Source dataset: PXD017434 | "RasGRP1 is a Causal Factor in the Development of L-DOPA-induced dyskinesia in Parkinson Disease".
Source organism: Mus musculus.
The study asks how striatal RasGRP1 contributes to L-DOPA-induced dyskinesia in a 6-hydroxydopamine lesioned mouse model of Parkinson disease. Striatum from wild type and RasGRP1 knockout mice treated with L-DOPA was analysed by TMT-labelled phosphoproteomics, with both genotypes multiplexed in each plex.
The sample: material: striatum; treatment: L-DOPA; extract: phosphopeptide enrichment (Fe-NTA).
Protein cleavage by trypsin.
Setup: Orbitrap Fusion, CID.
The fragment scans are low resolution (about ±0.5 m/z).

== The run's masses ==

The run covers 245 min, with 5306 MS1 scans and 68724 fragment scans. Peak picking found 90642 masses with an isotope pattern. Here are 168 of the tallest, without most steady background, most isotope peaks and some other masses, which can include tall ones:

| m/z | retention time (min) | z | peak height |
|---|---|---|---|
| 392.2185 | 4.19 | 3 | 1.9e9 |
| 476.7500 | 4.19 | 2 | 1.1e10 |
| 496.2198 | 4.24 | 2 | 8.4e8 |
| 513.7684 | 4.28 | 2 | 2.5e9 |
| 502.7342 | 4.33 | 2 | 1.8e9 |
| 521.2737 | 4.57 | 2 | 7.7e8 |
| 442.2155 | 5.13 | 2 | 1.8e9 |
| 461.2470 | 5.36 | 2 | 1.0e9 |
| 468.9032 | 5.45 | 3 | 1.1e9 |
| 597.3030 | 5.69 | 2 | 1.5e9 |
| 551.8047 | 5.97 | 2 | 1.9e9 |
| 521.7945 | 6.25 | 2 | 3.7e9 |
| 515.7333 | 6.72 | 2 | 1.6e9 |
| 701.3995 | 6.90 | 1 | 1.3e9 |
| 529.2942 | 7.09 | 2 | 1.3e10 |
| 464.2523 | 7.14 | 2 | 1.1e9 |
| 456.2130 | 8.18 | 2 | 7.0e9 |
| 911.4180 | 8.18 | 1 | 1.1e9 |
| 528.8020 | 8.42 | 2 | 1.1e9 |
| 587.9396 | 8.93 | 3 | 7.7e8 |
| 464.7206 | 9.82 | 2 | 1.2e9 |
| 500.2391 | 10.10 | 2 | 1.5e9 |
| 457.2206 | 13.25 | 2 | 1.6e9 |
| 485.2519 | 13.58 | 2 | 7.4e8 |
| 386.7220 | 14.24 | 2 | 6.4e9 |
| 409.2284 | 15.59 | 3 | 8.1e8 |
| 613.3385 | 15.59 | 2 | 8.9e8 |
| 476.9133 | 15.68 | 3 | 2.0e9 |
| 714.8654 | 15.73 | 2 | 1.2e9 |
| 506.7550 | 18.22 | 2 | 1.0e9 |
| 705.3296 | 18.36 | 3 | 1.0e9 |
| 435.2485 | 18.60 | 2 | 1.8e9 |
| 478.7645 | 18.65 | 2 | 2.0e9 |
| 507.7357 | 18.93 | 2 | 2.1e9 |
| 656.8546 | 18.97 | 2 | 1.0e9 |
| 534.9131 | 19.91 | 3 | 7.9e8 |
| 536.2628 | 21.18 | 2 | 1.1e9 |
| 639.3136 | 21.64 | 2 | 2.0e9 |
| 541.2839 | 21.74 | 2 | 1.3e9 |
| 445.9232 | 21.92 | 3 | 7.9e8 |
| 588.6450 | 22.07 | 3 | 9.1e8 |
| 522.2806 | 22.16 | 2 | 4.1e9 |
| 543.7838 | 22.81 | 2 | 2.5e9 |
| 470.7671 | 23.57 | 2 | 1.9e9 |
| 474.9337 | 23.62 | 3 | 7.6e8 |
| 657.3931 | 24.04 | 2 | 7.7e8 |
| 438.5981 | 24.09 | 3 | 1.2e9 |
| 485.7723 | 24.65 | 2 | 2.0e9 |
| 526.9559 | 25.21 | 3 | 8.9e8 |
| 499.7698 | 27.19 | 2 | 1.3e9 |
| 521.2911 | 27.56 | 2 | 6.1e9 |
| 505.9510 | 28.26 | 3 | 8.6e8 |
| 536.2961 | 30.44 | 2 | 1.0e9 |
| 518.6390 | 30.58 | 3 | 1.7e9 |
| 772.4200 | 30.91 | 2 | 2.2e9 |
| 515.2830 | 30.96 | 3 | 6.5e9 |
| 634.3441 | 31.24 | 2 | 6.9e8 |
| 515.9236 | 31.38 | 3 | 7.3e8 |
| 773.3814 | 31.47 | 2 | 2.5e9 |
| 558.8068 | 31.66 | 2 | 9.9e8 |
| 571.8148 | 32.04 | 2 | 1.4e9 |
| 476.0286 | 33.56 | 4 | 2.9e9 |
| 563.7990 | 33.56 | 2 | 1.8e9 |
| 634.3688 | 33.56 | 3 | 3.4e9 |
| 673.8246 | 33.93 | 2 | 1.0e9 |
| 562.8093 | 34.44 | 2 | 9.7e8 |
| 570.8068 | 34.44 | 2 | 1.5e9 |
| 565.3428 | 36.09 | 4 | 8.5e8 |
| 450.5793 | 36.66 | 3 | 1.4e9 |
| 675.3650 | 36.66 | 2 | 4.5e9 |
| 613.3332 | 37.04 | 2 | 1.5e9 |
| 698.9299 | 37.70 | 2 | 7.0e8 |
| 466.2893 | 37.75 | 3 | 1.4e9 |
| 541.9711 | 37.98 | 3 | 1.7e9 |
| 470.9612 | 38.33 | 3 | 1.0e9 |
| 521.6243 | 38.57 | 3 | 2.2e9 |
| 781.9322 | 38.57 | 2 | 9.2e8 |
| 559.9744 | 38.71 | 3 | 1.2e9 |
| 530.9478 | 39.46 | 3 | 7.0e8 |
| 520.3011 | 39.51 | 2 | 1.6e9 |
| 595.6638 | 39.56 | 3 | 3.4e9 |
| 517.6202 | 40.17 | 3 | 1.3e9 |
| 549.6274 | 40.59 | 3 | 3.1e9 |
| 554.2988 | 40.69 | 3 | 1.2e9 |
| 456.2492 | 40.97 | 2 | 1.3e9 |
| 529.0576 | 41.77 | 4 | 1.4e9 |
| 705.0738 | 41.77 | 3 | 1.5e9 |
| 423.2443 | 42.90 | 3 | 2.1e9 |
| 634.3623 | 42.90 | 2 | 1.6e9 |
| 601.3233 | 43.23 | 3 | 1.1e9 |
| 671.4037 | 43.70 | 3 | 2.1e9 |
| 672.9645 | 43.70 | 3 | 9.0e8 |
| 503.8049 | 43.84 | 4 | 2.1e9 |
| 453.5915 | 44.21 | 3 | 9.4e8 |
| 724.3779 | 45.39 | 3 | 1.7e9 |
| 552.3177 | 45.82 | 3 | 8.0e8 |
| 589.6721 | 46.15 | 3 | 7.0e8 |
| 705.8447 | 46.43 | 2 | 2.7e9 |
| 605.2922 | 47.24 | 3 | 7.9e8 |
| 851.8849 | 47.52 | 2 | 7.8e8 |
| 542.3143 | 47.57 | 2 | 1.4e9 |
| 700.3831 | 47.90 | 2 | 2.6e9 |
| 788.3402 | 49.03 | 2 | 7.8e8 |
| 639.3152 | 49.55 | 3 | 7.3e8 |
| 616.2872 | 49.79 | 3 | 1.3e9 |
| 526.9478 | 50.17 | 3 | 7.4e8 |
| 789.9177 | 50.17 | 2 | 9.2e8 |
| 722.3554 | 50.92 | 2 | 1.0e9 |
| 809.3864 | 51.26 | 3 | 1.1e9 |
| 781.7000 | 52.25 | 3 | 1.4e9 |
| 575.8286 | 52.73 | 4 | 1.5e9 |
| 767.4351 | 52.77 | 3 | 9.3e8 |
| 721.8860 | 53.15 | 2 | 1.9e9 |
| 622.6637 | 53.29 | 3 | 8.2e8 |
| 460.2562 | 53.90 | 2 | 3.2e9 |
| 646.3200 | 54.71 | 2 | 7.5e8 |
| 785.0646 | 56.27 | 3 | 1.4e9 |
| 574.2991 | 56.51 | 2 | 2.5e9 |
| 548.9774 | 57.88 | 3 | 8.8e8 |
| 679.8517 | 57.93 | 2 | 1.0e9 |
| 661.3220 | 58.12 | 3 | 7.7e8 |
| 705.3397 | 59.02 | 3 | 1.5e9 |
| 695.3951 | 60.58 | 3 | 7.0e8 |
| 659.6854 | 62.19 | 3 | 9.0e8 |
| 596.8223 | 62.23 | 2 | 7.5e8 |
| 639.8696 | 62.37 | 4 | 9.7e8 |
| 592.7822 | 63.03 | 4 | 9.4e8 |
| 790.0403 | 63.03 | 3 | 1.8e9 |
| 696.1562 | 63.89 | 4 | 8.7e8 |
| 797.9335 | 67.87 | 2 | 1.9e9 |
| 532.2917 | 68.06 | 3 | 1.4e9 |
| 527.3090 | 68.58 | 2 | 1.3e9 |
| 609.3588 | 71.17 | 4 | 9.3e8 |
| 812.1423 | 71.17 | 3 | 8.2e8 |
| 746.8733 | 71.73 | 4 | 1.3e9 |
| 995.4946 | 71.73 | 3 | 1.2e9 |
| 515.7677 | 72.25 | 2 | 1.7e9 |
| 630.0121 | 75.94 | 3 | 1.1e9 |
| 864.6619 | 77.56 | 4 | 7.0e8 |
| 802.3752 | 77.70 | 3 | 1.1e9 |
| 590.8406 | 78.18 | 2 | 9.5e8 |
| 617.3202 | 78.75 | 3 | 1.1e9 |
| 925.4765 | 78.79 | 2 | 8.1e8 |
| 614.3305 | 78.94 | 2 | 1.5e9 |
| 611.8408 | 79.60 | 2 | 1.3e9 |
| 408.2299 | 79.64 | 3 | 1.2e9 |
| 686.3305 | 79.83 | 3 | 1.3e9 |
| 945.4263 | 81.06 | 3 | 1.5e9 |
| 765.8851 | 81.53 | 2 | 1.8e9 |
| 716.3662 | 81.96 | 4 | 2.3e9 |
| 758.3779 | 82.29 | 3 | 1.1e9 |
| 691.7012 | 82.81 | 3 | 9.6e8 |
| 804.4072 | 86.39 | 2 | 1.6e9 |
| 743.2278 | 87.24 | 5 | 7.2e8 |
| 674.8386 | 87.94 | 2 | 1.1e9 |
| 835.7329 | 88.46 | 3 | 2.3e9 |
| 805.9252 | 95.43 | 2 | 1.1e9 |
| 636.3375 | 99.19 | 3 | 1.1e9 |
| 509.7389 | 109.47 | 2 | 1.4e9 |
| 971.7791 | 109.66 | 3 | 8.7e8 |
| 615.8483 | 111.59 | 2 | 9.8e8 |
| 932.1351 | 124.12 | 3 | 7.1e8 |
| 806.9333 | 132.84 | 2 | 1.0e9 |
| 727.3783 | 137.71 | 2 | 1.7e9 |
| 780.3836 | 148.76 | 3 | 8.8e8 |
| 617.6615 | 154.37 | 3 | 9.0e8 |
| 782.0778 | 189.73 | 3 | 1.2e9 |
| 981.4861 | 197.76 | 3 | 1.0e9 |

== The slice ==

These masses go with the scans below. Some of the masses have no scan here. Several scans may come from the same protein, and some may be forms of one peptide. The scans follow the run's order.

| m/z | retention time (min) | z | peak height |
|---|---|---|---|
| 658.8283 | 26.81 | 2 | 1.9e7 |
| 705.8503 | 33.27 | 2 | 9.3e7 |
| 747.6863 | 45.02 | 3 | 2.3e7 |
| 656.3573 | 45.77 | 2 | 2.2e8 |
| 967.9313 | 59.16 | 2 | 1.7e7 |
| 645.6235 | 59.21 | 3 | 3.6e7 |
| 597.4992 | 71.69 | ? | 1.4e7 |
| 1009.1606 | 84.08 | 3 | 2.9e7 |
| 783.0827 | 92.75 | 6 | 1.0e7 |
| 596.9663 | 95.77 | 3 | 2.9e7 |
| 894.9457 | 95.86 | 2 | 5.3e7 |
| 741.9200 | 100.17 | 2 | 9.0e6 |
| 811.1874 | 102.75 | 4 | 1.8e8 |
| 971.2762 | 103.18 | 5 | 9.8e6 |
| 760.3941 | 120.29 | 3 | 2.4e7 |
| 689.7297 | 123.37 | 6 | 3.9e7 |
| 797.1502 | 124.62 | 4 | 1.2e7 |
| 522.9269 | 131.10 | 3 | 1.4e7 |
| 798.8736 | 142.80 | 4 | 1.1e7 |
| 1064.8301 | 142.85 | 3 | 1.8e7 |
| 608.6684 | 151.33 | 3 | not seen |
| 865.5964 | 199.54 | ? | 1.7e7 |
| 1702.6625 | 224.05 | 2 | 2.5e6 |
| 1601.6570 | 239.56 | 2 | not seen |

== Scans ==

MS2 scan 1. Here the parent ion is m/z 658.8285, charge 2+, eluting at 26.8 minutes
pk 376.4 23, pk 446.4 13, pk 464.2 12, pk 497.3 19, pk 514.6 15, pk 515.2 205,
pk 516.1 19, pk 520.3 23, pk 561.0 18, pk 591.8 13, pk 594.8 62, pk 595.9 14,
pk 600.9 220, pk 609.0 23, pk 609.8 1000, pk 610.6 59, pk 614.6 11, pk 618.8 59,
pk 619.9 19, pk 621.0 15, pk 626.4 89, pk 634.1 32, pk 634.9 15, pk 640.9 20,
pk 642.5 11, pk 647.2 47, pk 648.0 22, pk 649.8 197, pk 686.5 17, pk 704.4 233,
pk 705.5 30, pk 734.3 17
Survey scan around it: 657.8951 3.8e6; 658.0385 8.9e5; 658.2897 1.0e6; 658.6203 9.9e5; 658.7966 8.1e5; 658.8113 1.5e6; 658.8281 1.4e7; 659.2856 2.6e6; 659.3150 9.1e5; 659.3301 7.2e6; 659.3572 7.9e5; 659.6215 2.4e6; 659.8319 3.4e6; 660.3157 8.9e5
Fragment matches:
mz,ion
376.4,y1+ +K(tmt)
520.3,y3+ +GS
704.4,y5+ +PS
515.2,b3-H3PO4+
609.8,p-H3PO4++
649.8,p-H2O++
516.1,b3-H3PO4+ 13C
705.5,y5+ 13C
Sequences that fit:
1. (tmt)-ESS(ph)PSGSK(tmt) (0.90)

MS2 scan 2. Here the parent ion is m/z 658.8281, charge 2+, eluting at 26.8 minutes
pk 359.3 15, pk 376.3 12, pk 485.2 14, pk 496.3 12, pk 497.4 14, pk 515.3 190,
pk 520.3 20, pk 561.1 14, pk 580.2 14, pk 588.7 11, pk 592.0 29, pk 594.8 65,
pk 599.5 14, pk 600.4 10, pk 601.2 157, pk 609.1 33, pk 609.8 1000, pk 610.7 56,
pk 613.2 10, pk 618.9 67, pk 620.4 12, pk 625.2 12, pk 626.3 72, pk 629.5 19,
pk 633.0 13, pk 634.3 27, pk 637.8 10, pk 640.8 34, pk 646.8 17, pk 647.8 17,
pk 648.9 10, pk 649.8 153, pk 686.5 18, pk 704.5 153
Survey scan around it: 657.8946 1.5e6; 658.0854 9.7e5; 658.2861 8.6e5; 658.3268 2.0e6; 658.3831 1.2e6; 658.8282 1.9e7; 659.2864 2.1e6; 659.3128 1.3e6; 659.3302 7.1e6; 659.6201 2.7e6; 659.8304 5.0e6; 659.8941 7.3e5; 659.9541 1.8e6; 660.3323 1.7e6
Fragment matches:
mz,ion
704.5,y5+
515.3,b3-H3PO4+
609.8,p-H3PO4++
649.8,p-H2O++
Sequences that fit:
1. (tmt)-ESS(ph)PSGSK(tmt) (0.80)
2. (tmt)-ES(ph)SPSGSK(tmt) (0.15)

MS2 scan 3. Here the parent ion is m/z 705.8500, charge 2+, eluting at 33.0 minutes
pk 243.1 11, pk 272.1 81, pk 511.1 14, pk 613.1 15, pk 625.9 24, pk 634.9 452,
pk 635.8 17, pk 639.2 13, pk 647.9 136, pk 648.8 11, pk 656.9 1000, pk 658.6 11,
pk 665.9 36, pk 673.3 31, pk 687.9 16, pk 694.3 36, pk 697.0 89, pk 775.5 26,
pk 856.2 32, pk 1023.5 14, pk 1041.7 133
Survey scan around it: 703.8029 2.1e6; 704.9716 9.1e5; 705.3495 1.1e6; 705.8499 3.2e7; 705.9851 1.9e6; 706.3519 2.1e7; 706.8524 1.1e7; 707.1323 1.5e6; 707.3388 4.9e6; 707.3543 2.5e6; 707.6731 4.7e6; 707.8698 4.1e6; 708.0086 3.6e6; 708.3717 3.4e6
Fragment matches:
mz,ion
272.1,y2+ +PR
694.3,y6-NH3+
1041.7,b8-H3PO4+
656.9,p-H3PO4++
697.0,p-H2O++
Sequences that fit:
1. (tmt)-IQQTGNTS(ph)PR (0.55)
2. something else (0.45)

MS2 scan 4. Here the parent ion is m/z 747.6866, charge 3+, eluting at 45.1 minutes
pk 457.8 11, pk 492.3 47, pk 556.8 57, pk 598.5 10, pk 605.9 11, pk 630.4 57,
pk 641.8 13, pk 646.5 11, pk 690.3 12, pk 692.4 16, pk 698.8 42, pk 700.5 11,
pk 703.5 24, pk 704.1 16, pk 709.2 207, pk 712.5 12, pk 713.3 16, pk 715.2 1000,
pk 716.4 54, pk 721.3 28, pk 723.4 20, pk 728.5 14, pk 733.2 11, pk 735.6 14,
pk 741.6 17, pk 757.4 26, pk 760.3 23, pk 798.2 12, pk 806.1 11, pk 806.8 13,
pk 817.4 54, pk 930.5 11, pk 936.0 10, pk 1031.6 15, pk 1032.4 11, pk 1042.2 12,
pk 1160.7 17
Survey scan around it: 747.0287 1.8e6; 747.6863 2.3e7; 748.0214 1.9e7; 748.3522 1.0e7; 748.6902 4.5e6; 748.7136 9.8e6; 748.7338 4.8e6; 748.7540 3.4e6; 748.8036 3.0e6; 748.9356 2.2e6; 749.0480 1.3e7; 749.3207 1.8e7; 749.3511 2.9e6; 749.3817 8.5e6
Fragment matches:
mz,ion
703.5,y9+
760.3,y10+ +G
817.4,y11+ +G
1031.6,y13+ +TL
1160.7,y14+ +E
630.4,b4+
757.4,y18-H3PO4++
492.3,b8-H3PO4++
556.8,b9-H3PO4++
721.3,b13-H3PO4++
715.2,p-H3PO4+++
Sequences that fit:
1. (tmt)-AAEEARGS(ph)ETLGGGGGGAAGTR (0.90)

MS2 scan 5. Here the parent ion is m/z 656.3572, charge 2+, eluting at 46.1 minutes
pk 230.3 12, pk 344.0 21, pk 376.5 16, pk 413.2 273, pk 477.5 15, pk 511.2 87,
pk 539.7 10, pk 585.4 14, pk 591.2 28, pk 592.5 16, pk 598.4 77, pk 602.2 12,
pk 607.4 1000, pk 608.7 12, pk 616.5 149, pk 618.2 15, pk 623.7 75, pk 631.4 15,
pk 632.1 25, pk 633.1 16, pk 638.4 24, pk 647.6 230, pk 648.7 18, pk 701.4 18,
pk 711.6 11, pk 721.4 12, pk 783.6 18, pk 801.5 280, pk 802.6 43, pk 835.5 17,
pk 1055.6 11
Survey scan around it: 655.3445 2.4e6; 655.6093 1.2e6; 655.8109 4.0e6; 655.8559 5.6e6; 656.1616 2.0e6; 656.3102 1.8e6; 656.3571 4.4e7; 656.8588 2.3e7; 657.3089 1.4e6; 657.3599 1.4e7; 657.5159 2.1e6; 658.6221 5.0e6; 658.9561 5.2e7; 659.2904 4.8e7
Fragment matches:
mz,ion
801.5,y5+
511.2,b2+ +(tmt)-NS(ph)
835.5,b5+ +PIN
413.2,b2-H3PO4+
591.2,b3-NH3+
623.7,b4-H3PO4+
607.4,p-H3PO4++
647.6,p-H2O++
802.6,y5+ 13C
Sequences that fit:
1. (tmt)-NS(ph)PINTK(tmt) (0.99)

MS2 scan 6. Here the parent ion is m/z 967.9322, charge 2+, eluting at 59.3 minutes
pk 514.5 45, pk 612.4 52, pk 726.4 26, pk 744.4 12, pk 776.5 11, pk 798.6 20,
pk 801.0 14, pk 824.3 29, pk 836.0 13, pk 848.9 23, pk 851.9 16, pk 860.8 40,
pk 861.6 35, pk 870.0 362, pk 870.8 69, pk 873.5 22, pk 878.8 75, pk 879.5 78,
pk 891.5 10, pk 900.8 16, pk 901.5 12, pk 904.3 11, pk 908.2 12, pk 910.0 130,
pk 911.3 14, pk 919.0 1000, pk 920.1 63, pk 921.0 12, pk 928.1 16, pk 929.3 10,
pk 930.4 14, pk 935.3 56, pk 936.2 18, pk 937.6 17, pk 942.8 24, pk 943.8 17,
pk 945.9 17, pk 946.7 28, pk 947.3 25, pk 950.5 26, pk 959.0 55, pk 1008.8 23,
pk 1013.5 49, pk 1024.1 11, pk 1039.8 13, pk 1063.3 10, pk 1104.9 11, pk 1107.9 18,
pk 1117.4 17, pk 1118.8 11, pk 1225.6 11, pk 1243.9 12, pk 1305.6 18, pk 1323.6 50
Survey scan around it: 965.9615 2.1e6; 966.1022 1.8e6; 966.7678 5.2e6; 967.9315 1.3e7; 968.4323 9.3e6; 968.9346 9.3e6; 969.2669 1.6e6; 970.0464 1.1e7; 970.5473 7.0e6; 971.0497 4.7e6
Fragment matches:
mz,ion
612.4,y5+
824.3,y7+ +PD
873.5,b6+
1323.6,b10+
726.4,y7-H3PO4+
1013.5,b8-H3PO4+
1225.6,b10-H3PO4+
919.0,p-H3PO4++
959.0,p-H2O++
Sequences that fit:
1. (tmt)-NSLETVGT(ph)PDS(ph)GRGR (0.85)
2. something else (0.15)

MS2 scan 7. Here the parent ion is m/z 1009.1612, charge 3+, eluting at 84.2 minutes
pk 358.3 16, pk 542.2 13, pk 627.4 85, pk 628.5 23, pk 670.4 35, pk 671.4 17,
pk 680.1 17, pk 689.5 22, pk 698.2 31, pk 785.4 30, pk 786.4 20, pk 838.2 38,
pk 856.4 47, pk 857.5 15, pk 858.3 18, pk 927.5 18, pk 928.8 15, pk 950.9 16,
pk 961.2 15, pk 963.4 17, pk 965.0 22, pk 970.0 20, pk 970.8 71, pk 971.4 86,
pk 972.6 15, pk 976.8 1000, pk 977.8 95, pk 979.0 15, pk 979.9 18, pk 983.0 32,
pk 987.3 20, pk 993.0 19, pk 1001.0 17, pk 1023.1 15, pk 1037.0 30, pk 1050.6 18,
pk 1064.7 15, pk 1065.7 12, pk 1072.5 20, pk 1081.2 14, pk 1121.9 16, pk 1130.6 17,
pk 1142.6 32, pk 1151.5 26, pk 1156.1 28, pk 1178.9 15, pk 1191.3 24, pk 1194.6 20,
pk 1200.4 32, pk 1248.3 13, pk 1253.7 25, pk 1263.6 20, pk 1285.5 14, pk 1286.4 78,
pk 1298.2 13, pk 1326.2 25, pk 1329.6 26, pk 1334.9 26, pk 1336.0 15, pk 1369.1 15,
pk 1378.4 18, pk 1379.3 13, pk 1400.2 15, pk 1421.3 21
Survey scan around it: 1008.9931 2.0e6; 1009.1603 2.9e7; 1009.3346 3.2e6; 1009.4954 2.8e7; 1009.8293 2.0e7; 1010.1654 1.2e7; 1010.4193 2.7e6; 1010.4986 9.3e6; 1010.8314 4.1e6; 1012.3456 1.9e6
Fragment matches:
mz,ion
627.4,y6+
698.2,y7+ +A
785.4,y8+ +S
856.4,y9+ +A
1263.6,y13+
838.2,y17++
1334.9,y26++
670.4,b4+
1253.7,b10-H3PO4+
1037.0,b18-H3PO4++
1072.5,b19-H3PO4++
1151.5,b21-H3PO4++
1191.3,b21-H2O++
976.8,p-H3PO4+++
628.5,y6+ 13C
671.4,b4+ 13C
857.5,y9+ 13C
Sequences that fit:
1. (tmt)-QPSQPTTS(ph)QSLGQLQAHAASAPGSNPR (0.45)
2. (tmt)-QPSQPTTSQS(ph)LGQLQAHAASAPGSNPR (0.35)
3. (tmt)-QPSQPT(ph)TSQSLGQLQAHAASAPGSNPR (0.10)
4. (tmt)-QPSQPTT(ph)SQSLGQLQAHAASAPGSNPR (0.10)

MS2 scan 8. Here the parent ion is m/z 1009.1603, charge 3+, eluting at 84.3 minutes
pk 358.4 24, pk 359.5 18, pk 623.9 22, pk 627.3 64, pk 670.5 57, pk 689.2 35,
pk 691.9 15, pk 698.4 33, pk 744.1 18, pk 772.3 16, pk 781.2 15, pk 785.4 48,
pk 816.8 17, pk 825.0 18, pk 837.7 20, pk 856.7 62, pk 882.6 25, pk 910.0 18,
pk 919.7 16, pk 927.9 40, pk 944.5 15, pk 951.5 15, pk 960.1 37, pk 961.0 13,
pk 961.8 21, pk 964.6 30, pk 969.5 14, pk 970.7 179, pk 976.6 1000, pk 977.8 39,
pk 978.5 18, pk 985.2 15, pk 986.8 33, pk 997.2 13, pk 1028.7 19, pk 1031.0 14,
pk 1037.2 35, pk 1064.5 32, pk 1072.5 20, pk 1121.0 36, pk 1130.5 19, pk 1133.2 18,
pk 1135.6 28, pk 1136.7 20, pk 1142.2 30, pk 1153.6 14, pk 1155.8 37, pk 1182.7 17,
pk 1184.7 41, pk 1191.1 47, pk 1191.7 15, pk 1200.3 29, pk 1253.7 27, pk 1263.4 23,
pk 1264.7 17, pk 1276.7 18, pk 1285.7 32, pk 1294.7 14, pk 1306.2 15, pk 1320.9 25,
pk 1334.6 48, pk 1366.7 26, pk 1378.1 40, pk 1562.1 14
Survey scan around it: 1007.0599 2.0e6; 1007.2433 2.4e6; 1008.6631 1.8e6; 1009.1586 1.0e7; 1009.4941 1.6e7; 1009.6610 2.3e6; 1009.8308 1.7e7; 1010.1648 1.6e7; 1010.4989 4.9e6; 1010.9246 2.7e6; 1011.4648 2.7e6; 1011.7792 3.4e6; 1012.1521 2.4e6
Fragment matches:
mz,ion
627.3,y6+
698.4,y7+ +A
785.4,y8+ +S
856.7,y9+ +A
1064.5,y11+ +HA
1135.6,y12+ +A
689.2,y14++ +LQ
358.4,b1+ +(tmt)-Q
670.5,b4+ +PSQ
1320.9,b24++
1285.7,y26-H3PO4++
1253.7,b10-H3PO4+
1366.7,b11-H3PO4+
1072.5,b19-H3PO4++
1155.8,b20-H2O++
1191.1,b21-H2O++
976.6,p-H3PO4+++
Sequences that fit:
1. (tmt)-QPSQPTTS(ph)QSLGQLQAHAASAPGSNPR (0.45)
2. (tmt)-QPSQPTTSQS(ph)LGQLQAHAASAPGSNPR (0.40)
3. (tmt)-QPSQPT(ph)TSQSLGQLQAHAASAPGSNPR (0.05)
4. (tmt)-QPSQPTT(ph)SQSLGQLQAHAASAPGSNPR (0.05)

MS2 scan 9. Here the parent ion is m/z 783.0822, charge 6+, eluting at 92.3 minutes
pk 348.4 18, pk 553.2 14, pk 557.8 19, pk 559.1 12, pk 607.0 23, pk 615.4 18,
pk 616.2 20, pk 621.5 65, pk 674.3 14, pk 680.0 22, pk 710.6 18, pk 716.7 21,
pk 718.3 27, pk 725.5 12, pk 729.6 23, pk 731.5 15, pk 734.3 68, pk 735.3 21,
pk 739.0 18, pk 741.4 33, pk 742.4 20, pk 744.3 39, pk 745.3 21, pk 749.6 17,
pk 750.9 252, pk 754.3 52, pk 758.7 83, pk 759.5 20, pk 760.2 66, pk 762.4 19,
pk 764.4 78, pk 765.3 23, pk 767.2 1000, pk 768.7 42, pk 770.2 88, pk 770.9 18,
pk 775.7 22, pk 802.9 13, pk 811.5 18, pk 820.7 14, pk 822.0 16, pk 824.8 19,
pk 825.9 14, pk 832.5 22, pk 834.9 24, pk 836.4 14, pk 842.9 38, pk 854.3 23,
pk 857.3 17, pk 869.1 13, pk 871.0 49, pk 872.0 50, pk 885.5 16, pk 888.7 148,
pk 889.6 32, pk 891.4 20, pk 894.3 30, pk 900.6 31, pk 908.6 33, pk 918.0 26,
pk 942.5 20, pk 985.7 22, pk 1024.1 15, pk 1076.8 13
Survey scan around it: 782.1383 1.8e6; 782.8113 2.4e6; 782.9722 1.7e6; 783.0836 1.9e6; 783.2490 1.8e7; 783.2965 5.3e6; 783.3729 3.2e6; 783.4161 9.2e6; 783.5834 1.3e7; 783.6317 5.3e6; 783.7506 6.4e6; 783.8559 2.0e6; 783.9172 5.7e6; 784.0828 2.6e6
Fragment matches: no assignments
Sequences that fit: no peptide assigned

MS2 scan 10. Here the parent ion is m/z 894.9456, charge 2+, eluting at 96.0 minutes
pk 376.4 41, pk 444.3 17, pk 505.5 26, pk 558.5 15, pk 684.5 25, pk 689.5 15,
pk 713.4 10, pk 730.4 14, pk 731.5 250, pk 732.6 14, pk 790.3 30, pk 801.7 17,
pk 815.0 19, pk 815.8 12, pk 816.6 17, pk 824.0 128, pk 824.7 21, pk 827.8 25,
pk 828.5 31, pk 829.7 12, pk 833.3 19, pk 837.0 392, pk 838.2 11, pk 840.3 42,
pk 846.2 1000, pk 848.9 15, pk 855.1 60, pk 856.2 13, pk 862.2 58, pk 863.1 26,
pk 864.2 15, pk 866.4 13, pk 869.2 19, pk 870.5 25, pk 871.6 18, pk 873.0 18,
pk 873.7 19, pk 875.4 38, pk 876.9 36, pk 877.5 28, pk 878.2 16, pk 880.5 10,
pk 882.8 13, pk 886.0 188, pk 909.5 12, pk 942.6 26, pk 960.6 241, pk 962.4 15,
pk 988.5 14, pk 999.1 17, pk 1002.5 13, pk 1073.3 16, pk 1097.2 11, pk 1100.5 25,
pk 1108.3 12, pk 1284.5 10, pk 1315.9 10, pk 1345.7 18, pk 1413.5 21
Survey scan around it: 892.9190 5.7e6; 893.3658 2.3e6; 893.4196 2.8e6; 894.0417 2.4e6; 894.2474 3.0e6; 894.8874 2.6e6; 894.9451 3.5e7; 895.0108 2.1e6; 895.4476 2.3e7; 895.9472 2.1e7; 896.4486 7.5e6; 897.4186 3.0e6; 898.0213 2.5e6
Fragment matches:
mz,ion
376.4,y1+ +K(tmt)
505.5,y2+ +E
731.5,y4+ +PE
1100.5,y7+ +TTS(ph)
790.3,b5+
1413.5,b10+
1002.5,y7-H3PO4+
960.6,b7-H3PO4+
846.2,p-H3PO4++
886.0,p-H2O++
732.6,y4+ 13C
Sequences that fit:
1. (tmt)-TLNMTTS(ph)PEEK(tmt) (0.90)

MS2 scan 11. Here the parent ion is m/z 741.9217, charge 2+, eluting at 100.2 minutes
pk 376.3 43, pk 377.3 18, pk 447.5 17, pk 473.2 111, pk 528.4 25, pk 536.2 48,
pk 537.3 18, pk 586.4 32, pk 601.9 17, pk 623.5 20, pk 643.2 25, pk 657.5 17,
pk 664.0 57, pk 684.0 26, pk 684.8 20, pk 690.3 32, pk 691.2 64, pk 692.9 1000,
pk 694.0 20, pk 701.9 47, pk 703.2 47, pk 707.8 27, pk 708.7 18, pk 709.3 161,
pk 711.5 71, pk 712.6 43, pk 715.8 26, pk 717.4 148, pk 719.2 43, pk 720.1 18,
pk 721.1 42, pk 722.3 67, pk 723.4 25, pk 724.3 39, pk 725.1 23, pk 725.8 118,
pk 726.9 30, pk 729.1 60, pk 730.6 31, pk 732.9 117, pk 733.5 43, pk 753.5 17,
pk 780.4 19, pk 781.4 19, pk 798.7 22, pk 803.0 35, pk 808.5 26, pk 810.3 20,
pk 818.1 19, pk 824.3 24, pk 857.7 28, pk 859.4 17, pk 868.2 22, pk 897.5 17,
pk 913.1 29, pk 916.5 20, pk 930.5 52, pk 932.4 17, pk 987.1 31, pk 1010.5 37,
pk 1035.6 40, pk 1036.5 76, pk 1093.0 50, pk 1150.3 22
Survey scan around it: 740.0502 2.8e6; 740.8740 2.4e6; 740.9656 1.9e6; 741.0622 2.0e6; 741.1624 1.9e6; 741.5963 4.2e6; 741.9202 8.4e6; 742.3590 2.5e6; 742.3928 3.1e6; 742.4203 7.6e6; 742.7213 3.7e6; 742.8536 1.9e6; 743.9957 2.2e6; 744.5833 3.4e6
Fragment matches: no assignments
Sequences that fit: unknown

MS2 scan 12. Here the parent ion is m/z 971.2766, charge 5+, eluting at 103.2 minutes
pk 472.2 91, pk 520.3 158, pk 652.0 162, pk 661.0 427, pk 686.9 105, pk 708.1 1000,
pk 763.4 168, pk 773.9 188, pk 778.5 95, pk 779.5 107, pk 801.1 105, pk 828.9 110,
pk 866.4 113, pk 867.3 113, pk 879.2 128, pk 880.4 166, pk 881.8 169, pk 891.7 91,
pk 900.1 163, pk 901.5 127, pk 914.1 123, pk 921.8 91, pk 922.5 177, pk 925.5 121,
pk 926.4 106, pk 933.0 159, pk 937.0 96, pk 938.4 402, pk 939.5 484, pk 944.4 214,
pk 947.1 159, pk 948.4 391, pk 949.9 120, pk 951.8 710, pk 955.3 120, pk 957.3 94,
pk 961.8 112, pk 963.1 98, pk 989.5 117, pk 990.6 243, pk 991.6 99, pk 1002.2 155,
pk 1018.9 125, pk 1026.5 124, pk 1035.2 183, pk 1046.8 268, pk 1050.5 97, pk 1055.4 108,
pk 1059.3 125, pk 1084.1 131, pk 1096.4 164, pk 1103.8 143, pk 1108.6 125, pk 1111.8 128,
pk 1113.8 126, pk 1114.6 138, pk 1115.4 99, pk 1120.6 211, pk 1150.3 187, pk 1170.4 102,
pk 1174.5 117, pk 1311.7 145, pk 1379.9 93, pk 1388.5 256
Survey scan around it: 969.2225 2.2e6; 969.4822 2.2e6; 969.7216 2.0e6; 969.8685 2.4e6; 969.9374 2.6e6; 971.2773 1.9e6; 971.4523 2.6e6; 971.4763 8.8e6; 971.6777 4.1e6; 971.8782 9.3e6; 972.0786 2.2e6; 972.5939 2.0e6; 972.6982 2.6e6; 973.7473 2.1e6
Fragment matches:
mz,ion
520.3,y3+ +GSK(tmt)
779.5,y5+ +QM
880.4,y6+ +T
1096.4,y8+ +SE
1311.7,y10+ +SQ
472.2,b4++
708.1,b9++
990.6,b15-H3PO4++
661.0,b15-H3PO4+++
951.8,p-H3PO4^5
Sequences that fit:
1. (tmt)-NIEK(tmt)PTGTDPAGRDS(ph)PIQSC(cam)QDLTPVSHSQSETQMGSK(tmt) as its M+1 isotope (0.45)
2. (tmt)-NIEK(tmt)PTGTDPAGRDSPIQSC(cam)QDLT(ph)PVSHSQSETQMGSK(tmt) as its M+1 isotope (0.15)
3. (tmt)-NIEK(tmt)PTGT(ph)DPAGRDSPIQSC(cam)QDLTPVSHSQSETQMGSK(tmt) as its M+1 isotope (0.10)
4. (tmt)-NIEK(tmt)PT(ph)GTDPAGRDSPIQSC(cam)QDLTPVSHSQSETQMGSK(tmt) as its M+1 isotope (0.10)
5. something else (0.20)

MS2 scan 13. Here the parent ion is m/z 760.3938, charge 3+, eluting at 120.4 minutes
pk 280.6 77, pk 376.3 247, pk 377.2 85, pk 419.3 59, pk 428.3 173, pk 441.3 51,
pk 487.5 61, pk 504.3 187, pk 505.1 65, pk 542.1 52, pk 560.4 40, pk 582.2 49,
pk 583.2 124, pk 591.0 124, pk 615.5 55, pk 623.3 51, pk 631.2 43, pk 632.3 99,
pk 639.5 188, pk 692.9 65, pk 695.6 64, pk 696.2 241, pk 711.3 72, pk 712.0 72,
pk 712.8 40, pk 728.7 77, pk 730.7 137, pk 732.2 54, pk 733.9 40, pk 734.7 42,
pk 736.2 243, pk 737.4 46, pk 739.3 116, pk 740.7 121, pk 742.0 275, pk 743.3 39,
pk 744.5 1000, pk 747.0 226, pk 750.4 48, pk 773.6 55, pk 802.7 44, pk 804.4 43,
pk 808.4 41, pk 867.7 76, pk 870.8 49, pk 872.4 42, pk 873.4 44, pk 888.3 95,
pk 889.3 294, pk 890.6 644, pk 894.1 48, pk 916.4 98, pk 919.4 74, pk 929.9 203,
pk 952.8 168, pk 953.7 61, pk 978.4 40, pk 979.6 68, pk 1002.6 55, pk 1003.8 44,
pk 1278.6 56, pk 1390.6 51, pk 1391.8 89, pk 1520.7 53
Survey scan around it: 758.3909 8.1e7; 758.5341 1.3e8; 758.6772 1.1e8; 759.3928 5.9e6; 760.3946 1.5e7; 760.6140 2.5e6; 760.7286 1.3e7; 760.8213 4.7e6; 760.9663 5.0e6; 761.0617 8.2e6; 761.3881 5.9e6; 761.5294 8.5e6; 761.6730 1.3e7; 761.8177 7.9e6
Fragment matches:
mz,ion
376.3,y1+ +K(tmt)
504.3,y2+ +Q
632.3,y3+ +Q
889.3,y5+ +EQ
1002.6,y6+ +I
804.4,b6+
583.2,b10++
639.5,b11++ +L
1390.6,b12+ +I
696.2,b12++
888.3,b15++ +EQQ
952.8,b16++ +Q
872.4,y5-NH3+
441.3,b3-H3PO4+
873.4,b7-H2O+
711.3,b13-H3PO4++
377.2,y1+ 13C
505.1,y2+ 13C
Sequences that fit:
1. (tmt)-AAS(ph)PPASASDLIEQQQK(tmt) (0.90)

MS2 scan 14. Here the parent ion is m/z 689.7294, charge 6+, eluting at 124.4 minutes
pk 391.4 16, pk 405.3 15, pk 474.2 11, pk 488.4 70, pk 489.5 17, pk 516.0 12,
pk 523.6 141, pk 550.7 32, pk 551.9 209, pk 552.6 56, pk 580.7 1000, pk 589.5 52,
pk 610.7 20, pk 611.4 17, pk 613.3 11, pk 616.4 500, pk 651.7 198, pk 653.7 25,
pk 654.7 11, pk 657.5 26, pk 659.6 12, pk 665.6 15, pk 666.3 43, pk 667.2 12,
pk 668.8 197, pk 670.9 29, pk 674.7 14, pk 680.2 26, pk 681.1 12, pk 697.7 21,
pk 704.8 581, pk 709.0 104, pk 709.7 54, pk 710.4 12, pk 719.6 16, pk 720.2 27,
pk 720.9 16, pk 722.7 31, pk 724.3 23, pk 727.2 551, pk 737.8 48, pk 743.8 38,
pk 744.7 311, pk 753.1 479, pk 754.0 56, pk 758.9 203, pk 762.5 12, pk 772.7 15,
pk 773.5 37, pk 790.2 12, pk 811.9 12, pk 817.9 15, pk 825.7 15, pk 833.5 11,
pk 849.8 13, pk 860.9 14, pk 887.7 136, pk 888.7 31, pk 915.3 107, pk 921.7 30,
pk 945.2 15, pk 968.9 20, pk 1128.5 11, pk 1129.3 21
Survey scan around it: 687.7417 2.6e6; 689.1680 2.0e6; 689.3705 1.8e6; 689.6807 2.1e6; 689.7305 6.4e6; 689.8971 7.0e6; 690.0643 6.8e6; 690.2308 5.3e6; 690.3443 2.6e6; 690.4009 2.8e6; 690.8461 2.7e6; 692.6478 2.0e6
Fragment matches: no assignments
Sequences that fit: unidentified

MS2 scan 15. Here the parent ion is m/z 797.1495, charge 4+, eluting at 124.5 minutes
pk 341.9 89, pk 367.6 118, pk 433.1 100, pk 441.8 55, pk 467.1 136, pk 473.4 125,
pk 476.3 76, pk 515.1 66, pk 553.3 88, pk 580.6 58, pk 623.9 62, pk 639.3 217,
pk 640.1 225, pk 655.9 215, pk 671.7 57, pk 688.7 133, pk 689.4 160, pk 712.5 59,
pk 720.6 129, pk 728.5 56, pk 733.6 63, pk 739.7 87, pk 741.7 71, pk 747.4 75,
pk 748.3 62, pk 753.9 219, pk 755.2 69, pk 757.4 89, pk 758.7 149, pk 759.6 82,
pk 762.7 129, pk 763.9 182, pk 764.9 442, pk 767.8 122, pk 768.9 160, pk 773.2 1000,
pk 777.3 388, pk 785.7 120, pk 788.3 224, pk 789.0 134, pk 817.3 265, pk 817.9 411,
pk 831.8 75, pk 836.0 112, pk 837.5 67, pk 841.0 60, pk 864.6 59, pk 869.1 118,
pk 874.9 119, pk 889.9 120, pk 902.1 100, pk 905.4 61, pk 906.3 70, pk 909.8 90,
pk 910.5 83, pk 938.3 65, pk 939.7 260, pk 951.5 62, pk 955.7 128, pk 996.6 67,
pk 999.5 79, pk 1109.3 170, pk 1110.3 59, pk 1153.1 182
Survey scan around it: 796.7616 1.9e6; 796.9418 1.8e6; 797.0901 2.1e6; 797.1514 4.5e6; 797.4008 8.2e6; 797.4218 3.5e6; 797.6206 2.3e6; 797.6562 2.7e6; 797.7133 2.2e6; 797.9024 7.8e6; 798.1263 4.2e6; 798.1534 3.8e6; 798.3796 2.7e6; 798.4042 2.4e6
Fragment matches:
mz,ion
733.6,y2+ +K(tmt)K(tmt)
553.3,y6++
639.3,y8++ +GD
789.0,y11++ +AEV
817.9,y12++ +G
1109.3,y17++
655.9,b9++
720.6,b10++ +E
777.3,b11++ +L
841.0,b13++ +GA
951.5,b6-H2O+
671.7,b10-H3PO4++
906.3,b15-H3PO4++
473.4,a2+
Sequences that fit:
1. (tmt)-RDSLTS(ph)PEDELGAEVGDEAGDK(tmt)K(tmt) (0.50)
2. (tmt)-RDS(ph)LTSPEDELGAEVGDEAGDK(tmt)K(tmt) (0.40)
3. (tmt)-RDSLT(ph)SPEDELGAEVGDEAGDK(tmt)K(tmt) (0.10)

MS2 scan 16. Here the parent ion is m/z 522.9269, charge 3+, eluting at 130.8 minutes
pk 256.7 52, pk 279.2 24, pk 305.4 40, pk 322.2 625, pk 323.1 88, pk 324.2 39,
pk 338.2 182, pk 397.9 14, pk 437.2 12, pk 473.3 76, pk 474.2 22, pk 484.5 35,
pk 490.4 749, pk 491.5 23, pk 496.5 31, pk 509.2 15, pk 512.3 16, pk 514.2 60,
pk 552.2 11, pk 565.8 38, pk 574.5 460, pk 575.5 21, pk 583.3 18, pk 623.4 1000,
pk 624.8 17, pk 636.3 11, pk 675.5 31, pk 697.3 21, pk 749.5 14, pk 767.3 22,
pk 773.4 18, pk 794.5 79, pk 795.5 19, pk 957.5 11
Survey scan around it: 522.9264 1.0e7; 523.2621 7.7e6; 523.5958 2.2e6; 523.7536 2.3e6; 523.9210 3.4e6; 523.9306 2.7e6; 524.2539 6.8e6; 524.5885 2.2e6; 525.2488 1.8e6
Fragment matches:
mz,ion
322.2,y2+ +FR
794.5,y6+
957.5,y7+ +Y
565.8,b7++
623.4,b8++ +D
512.3,b3-H3PO4+
256.7,b3-H3PO4++
675.5,b4-H3PO4+
338.2,b4-H3PO4++
574.5,b8-H3PO4++
490.4,p-H3PO4+++
795.5,y6+ 13C
Sequences that fit:
1. (tmt)-RGS(ph)YPFIDFR (0.99)

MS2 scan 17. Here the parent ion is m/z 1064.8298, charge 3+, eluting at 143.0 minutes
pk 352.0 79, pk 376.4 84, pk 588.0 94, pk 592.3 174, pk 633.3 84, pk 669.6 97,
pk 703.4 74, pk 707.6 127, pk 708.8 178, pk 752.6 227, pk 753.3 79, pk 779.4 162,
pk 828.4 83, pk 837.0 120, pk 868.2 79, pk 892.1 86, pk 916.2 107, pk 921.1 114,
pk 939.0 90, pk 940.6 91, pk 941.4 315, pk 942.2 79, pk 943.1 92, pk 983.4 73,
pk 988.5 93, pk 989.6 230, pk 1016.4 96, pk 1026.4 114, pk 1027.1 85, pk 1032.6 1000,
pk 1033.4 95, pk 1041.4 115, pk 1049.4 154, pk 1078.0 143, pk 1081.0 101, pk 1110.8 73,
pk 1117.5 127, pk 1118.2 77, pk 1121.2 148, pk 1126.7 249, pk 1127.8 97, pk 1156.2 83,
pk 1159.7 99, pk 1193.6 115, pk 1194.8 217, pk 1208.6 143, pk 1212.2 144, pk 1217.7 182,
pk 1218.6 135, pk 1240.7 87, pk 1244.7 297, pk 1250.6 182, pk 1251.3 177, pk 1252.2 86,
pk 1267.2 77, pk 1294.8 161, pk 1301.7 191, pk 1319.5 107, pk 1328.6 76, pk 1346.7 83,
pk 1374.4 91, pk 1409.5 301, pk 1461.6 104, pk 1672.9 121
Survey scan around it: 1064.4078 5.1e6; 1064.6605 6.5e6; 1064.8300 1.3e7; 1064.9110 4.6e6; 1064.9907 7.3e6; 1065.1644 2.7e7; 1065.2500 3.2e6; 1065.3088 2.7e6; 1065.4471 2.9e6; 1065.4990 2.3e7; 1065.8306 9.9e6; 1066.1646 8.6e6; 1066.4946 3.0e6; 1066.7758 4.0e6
Fragment matches:
mz,ion
376.4,y1+ +K(tmt)
592.3,y3+ +TD
707.6,y4+ +D
941.4,y6+ +YA
1217.7,y8+ +FE
1346.7,y9+ +E
352.0,b2++ +(tmt)-K(tmt)D
988.5,b13++
1126.7,b15++ +FE
1409.5,b20++
1328.6,y9-H2O+
1193.6,y18-H2O++
1294.8,y20-H2O++
1117.5,b15-H2O++
1194.8,b17-H3PO4++
1110.8,a6+
1032.6,p-H3PO4+++
1218.6,y8+ 13C
Sequences that fit:
1. (tmt)-K(tmt)DSEGYSES(ph)PDLEFEYADTDK(tmt) (0.65)
2. (tmt)-K(tmt)DSEGYS(ph)ESPDLEFEYADTDK(tmt) (0.10)
3. (tmt)-K(tmt)DS(ph)EGYSESPDLEFEYADTDK(tmt) (0.10)
4. (tmt)-K(tmt)DSEGY(ph)SESPDLEFEYADTDK(tmt) (0.05)

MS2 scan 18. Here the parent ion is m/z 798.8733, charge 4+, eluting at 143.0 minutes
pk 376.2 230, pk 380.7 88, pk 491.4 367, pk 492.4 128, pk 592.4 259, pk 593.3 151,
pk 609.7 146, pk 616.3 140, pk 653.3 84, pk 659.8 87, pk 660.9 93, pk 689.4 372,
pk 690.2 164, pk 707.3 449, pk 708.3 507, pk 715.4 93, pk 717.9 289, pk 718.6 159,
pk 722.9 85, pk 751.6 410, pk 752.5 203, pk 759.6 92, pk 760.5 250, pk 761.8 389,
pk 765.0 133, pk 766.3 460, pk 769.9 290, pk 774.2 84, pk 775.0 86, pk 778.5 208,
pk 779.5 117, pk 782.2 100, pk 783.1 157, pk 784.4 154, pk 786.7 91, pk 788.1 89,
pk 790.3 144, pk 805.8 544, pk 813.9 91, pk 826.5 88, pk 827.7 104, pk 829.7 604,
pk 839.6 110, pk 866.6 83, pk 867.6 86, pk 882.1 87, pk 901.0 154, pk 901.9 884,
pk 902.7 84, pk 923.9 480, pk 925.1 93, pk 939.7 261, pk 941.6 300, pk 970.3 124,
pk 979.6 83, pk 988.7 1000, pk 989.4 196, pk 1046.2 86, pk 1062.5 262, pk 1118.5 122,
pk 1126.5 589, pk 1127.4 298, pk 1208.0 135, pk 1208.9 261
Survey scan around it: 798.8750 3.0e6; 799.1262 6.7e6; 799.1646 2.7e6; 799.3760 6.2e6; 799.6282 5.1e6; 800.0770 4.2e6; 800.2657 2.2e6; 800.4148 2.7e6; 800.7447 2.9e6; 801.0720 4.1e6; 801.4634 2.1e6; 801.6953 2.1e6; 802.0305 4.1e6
Fragment matches:
mz,ion
376.2,y1+ +K(tmt)
491.4,y2+ +D
592.4,y3+ +T
707.3,y4+ +D
778.5,y5+ +A
941.6,y6+ +Y
788.1,y11++
653.3,b7++
717.9,b8++ +E
867.6,b11++ +SPD
923.9,b12++ +L
988.7,b13++ +E
1126.5,b15++ +FE
1208.0,b16++ +Y
760.5,y5-H2O+
761.8,b9++ or a3+
492.4,y2+ 13C
779.5,y5+ 13C
Sequences that fit:
1. (tmt)-K(tmt)DSEGY(ph)SESPDLEFEYADTDK(tmt) (0.55)
2. (tmt)-K(tmt)DSEGYS(ph)ESPDLEFEYADTDK(tmt) (0.20)
3. (tmt)-K(tmt)DS(ph)EGYSESPDLEFEYADTDK(tmt) (0.15)
4. (tmt)-K(tmt)DSEGYSES(ph)PDLEFEYADTDK(tmt) (0.10)

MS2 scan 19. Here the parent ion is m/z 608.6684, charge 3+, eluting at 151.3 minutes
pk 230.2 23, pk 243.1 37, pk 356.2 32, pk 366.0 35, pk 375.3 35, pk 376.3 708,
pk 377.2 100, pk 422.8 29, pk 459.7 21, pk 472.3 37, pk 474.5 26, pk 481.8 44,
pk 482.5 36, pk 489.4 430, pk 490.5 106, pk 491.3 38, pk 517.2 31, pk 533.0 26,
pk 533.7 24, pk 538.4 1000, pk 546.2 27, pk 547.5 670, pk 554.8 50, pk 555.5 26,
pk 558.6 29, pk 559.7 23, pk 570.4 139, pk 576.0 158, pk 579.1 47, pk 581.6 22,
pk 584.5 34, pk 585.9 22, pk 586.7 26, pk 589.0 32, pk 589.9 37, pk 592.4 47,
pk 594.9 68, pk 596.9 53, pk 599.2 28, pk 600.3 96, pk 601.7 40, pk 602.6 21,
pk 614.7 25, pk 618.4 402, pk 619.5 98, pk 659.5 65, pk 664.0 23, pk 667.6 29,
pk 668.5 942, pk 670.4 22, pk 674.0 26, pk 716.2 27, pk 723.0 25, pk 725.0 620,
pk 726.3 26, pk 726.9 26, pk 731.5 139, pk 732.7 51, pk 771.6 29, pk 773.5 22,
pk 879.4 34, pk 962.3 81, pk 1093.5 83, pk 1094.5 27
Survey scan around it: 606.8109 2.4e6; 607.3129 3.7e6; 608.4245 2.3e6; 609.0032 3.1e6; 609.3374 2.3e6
Fragment matches:
mz,ion
376.3,y1+ +K(tmt)
489.4,y2+ +L
618.4,y3+ +E
731.5,y4+ +L
422.8,y5++ +L
585.9,y8++ +PQT
879.4,b5+
1093.5,b7+ +TL
547.5,b7++
668.5,b9++ +LE
725.0,b10++ +L
538.4,b7-H2O++
554.8,b8-H3PO4++
576.0,p-H3PO4+++
377.2,y1+ 13C
490.5,y2+ 13C
1094.5,b7+ 13C
Sequences that fit:
1. (tmt)-EQS(ph)PQTLLELK(tmt) (0.99)

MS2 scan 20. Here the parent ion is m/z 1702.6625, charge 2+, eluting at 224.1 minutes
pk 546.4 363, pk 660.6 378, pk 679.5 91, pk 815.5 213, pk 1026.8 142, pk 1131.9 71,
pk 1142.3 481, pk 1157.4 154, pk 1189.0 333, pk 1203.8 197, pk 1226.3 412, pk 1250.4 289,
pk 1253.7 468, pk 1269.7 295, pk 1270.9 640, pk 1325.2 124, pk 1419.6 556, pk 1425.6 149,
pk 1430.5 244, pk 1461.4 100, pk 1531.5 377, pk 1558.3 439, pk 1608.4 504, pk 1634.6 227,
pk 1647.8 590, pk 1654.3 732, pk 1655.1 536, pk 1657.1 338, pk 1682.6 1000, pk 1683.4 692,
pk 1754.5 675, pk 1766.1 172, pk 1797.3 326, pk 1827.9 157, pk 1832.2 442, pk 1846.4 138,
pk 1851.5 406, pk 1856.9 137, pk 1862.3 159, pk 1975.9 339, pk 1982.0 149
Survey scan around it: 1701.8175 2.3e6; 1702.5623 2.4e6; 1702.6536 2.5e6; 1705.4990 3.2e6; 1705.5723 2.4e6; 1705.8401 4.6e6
Fragment matches: no assignments
Sequences that fit: unassigned

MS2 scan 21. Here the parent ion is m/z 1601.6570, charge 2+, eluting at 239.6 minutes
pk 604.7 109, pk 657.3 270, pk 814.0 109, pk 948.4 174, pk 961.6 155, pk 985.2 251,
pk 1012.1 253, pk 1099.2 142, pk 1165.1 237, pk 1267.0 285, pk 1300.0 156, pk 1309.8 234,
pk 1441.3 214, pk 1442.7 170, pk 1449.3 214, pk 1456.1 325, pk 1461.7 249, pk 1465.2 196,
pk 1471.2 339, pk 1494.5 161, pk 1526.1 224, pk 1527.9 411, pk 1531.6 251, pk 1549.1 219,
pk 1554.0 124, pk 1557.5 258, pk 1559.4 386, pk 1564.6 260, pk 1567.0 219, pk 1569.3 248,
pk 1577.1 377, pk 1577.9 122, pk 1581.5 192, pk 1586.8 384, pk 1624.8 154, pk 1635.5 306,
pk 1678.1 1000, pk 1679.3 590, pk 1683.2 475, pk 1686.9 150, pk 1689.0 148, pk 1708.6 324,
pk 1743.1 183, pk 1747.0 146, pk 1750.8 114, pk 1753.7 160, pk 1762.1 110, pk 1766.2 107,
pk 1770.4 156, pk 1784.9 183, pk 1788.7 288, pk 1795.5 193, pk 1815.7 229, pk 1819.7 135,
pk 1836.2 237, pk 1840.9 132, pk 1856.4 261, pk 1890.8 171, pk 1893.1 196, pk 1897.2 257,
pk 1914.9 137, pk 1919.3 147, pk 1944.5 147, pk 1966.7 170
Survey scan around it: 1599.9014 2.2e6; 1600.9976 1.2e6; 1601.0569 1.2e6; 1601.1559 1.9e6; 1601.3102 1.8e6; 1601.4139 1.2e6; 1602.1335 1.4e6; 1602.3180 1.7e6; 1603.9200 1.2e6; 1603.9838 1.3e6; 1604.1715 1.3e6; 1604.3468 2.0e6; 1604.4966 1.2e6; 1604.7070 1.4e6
Fragment matches: no assignments
Sequences that fit: no confident match

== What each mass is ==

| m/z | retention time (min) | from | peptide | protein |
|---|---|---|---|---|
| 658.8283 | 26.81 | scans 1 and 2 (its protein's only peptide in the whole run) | (tmt)-ESS(ph)PSGSK(tmt) | Chchd3 (rests on one peptide) |
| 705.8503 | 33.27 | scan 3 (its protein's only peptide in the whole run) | (tmt)-IQQTGNTS(ph)PR (uncertain) | Csnk1e, if the peptide is right (rests on one peptide) |
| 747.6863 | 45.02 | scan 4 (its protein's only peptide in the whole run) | (tmt)-AAEEARGS(ph)ETLGGGGGGAAGTR | Slc6a11 (rests on one peptide) |
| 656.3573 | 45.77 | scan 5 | (tmt)-NS(ph)PINTK(tmt) | Arpc5l |
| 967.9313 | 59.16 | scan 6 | (tmt)-NSLETVGT(ph)PDS(ph)GRGR | Syt7 (or a close relative) |
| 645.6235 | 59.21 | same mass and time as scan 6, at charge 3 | (tmt)-NSLETVGT(ph)PDS(ph)GRGR | Syt7 (or a close relative) |
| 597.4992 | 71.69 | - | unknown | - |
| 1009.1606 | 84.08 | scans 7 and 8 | (tmt)-QPSQPTTS(ph)QSLGQLQAHAASAPGSNPR (site uncertain) | Syt7 (or a close relative) |
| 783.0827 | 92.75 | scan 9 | unknown | - |
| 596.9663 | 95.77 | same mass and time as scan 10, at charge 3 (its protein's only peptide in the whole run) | (tmt)-TLNMTTS(ph)PEEK(tmt) | Gmps (rests on one peptide) |
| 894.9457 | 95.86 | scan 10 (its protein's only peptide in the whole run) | (tmt)-TLNMTTS(ph)PEEK(tmt) | Gmps (rests on one peptide) |
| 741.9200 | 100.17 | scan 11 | unknown | - |
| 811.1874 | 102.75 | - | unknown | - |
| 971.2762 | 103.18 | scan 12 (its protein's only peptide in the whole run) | (tmt)-NIEK(tmt)PTGTDPAGRDS(ph)PIQSC(cam)QDLTPVSHSQSETQMGSK(tmt) as its M+1 isotope (only a guess) | Dcc, if the peptide is right (rests on one peptide) |
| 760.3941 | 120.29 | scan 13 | (tmt)-AAS(ph)PPASASDLIEQQQK(tmt) | Strip1 |
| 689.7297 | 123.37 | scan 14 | unknown | - |
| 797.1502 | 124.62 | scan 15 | (tmt)-RDSLTS(ph)PEDELGAEVGDEAGDK(tmt)K(tmt) (site uncertain) | Fam171a2 |
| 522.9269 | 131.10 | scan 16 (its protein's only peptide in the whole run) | (tmt)-RGS(ph)YPFIDFR | Pde7b (rests on one peptide) |
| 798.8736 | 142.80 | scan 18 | (tmt)-K(tmt)DSEGY(ph)SESPDLEFEYADTDK(tmt) (site uncertain) | Strip1 |
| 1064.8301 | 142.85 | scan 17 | (tmt)-K(tmt)DSEGYSES(ph)PDLEFEYADTDK(tmt) (site uncertain) | Strip1 |
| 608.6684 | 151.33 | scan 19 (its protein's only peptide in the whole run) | (tmt)-EQS(ph)PQTLLELK(tmt) | Ppp1r16b (rests on one peptide) |
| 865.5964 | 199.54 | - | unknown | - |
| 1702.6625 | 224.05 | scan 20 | unknown | - |
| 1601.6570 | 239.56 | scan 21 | unknown | - |

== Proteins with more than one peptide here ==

- Scans 6, 7 and 8: 2 peptides of Isoform 4 of Synaptotagmin-7 (Syt7, Q9R0N7-4). These scans cover residues 51-65 and 120-146 of its 567 residues. Each could also come from a close relative.
- Scans 13, 17 and 18: 2 peptides of Striatin-interacting protein 1 (Strip1, Q8C079). These scans cover residues 57-77 and 333-349 of its 837 residues.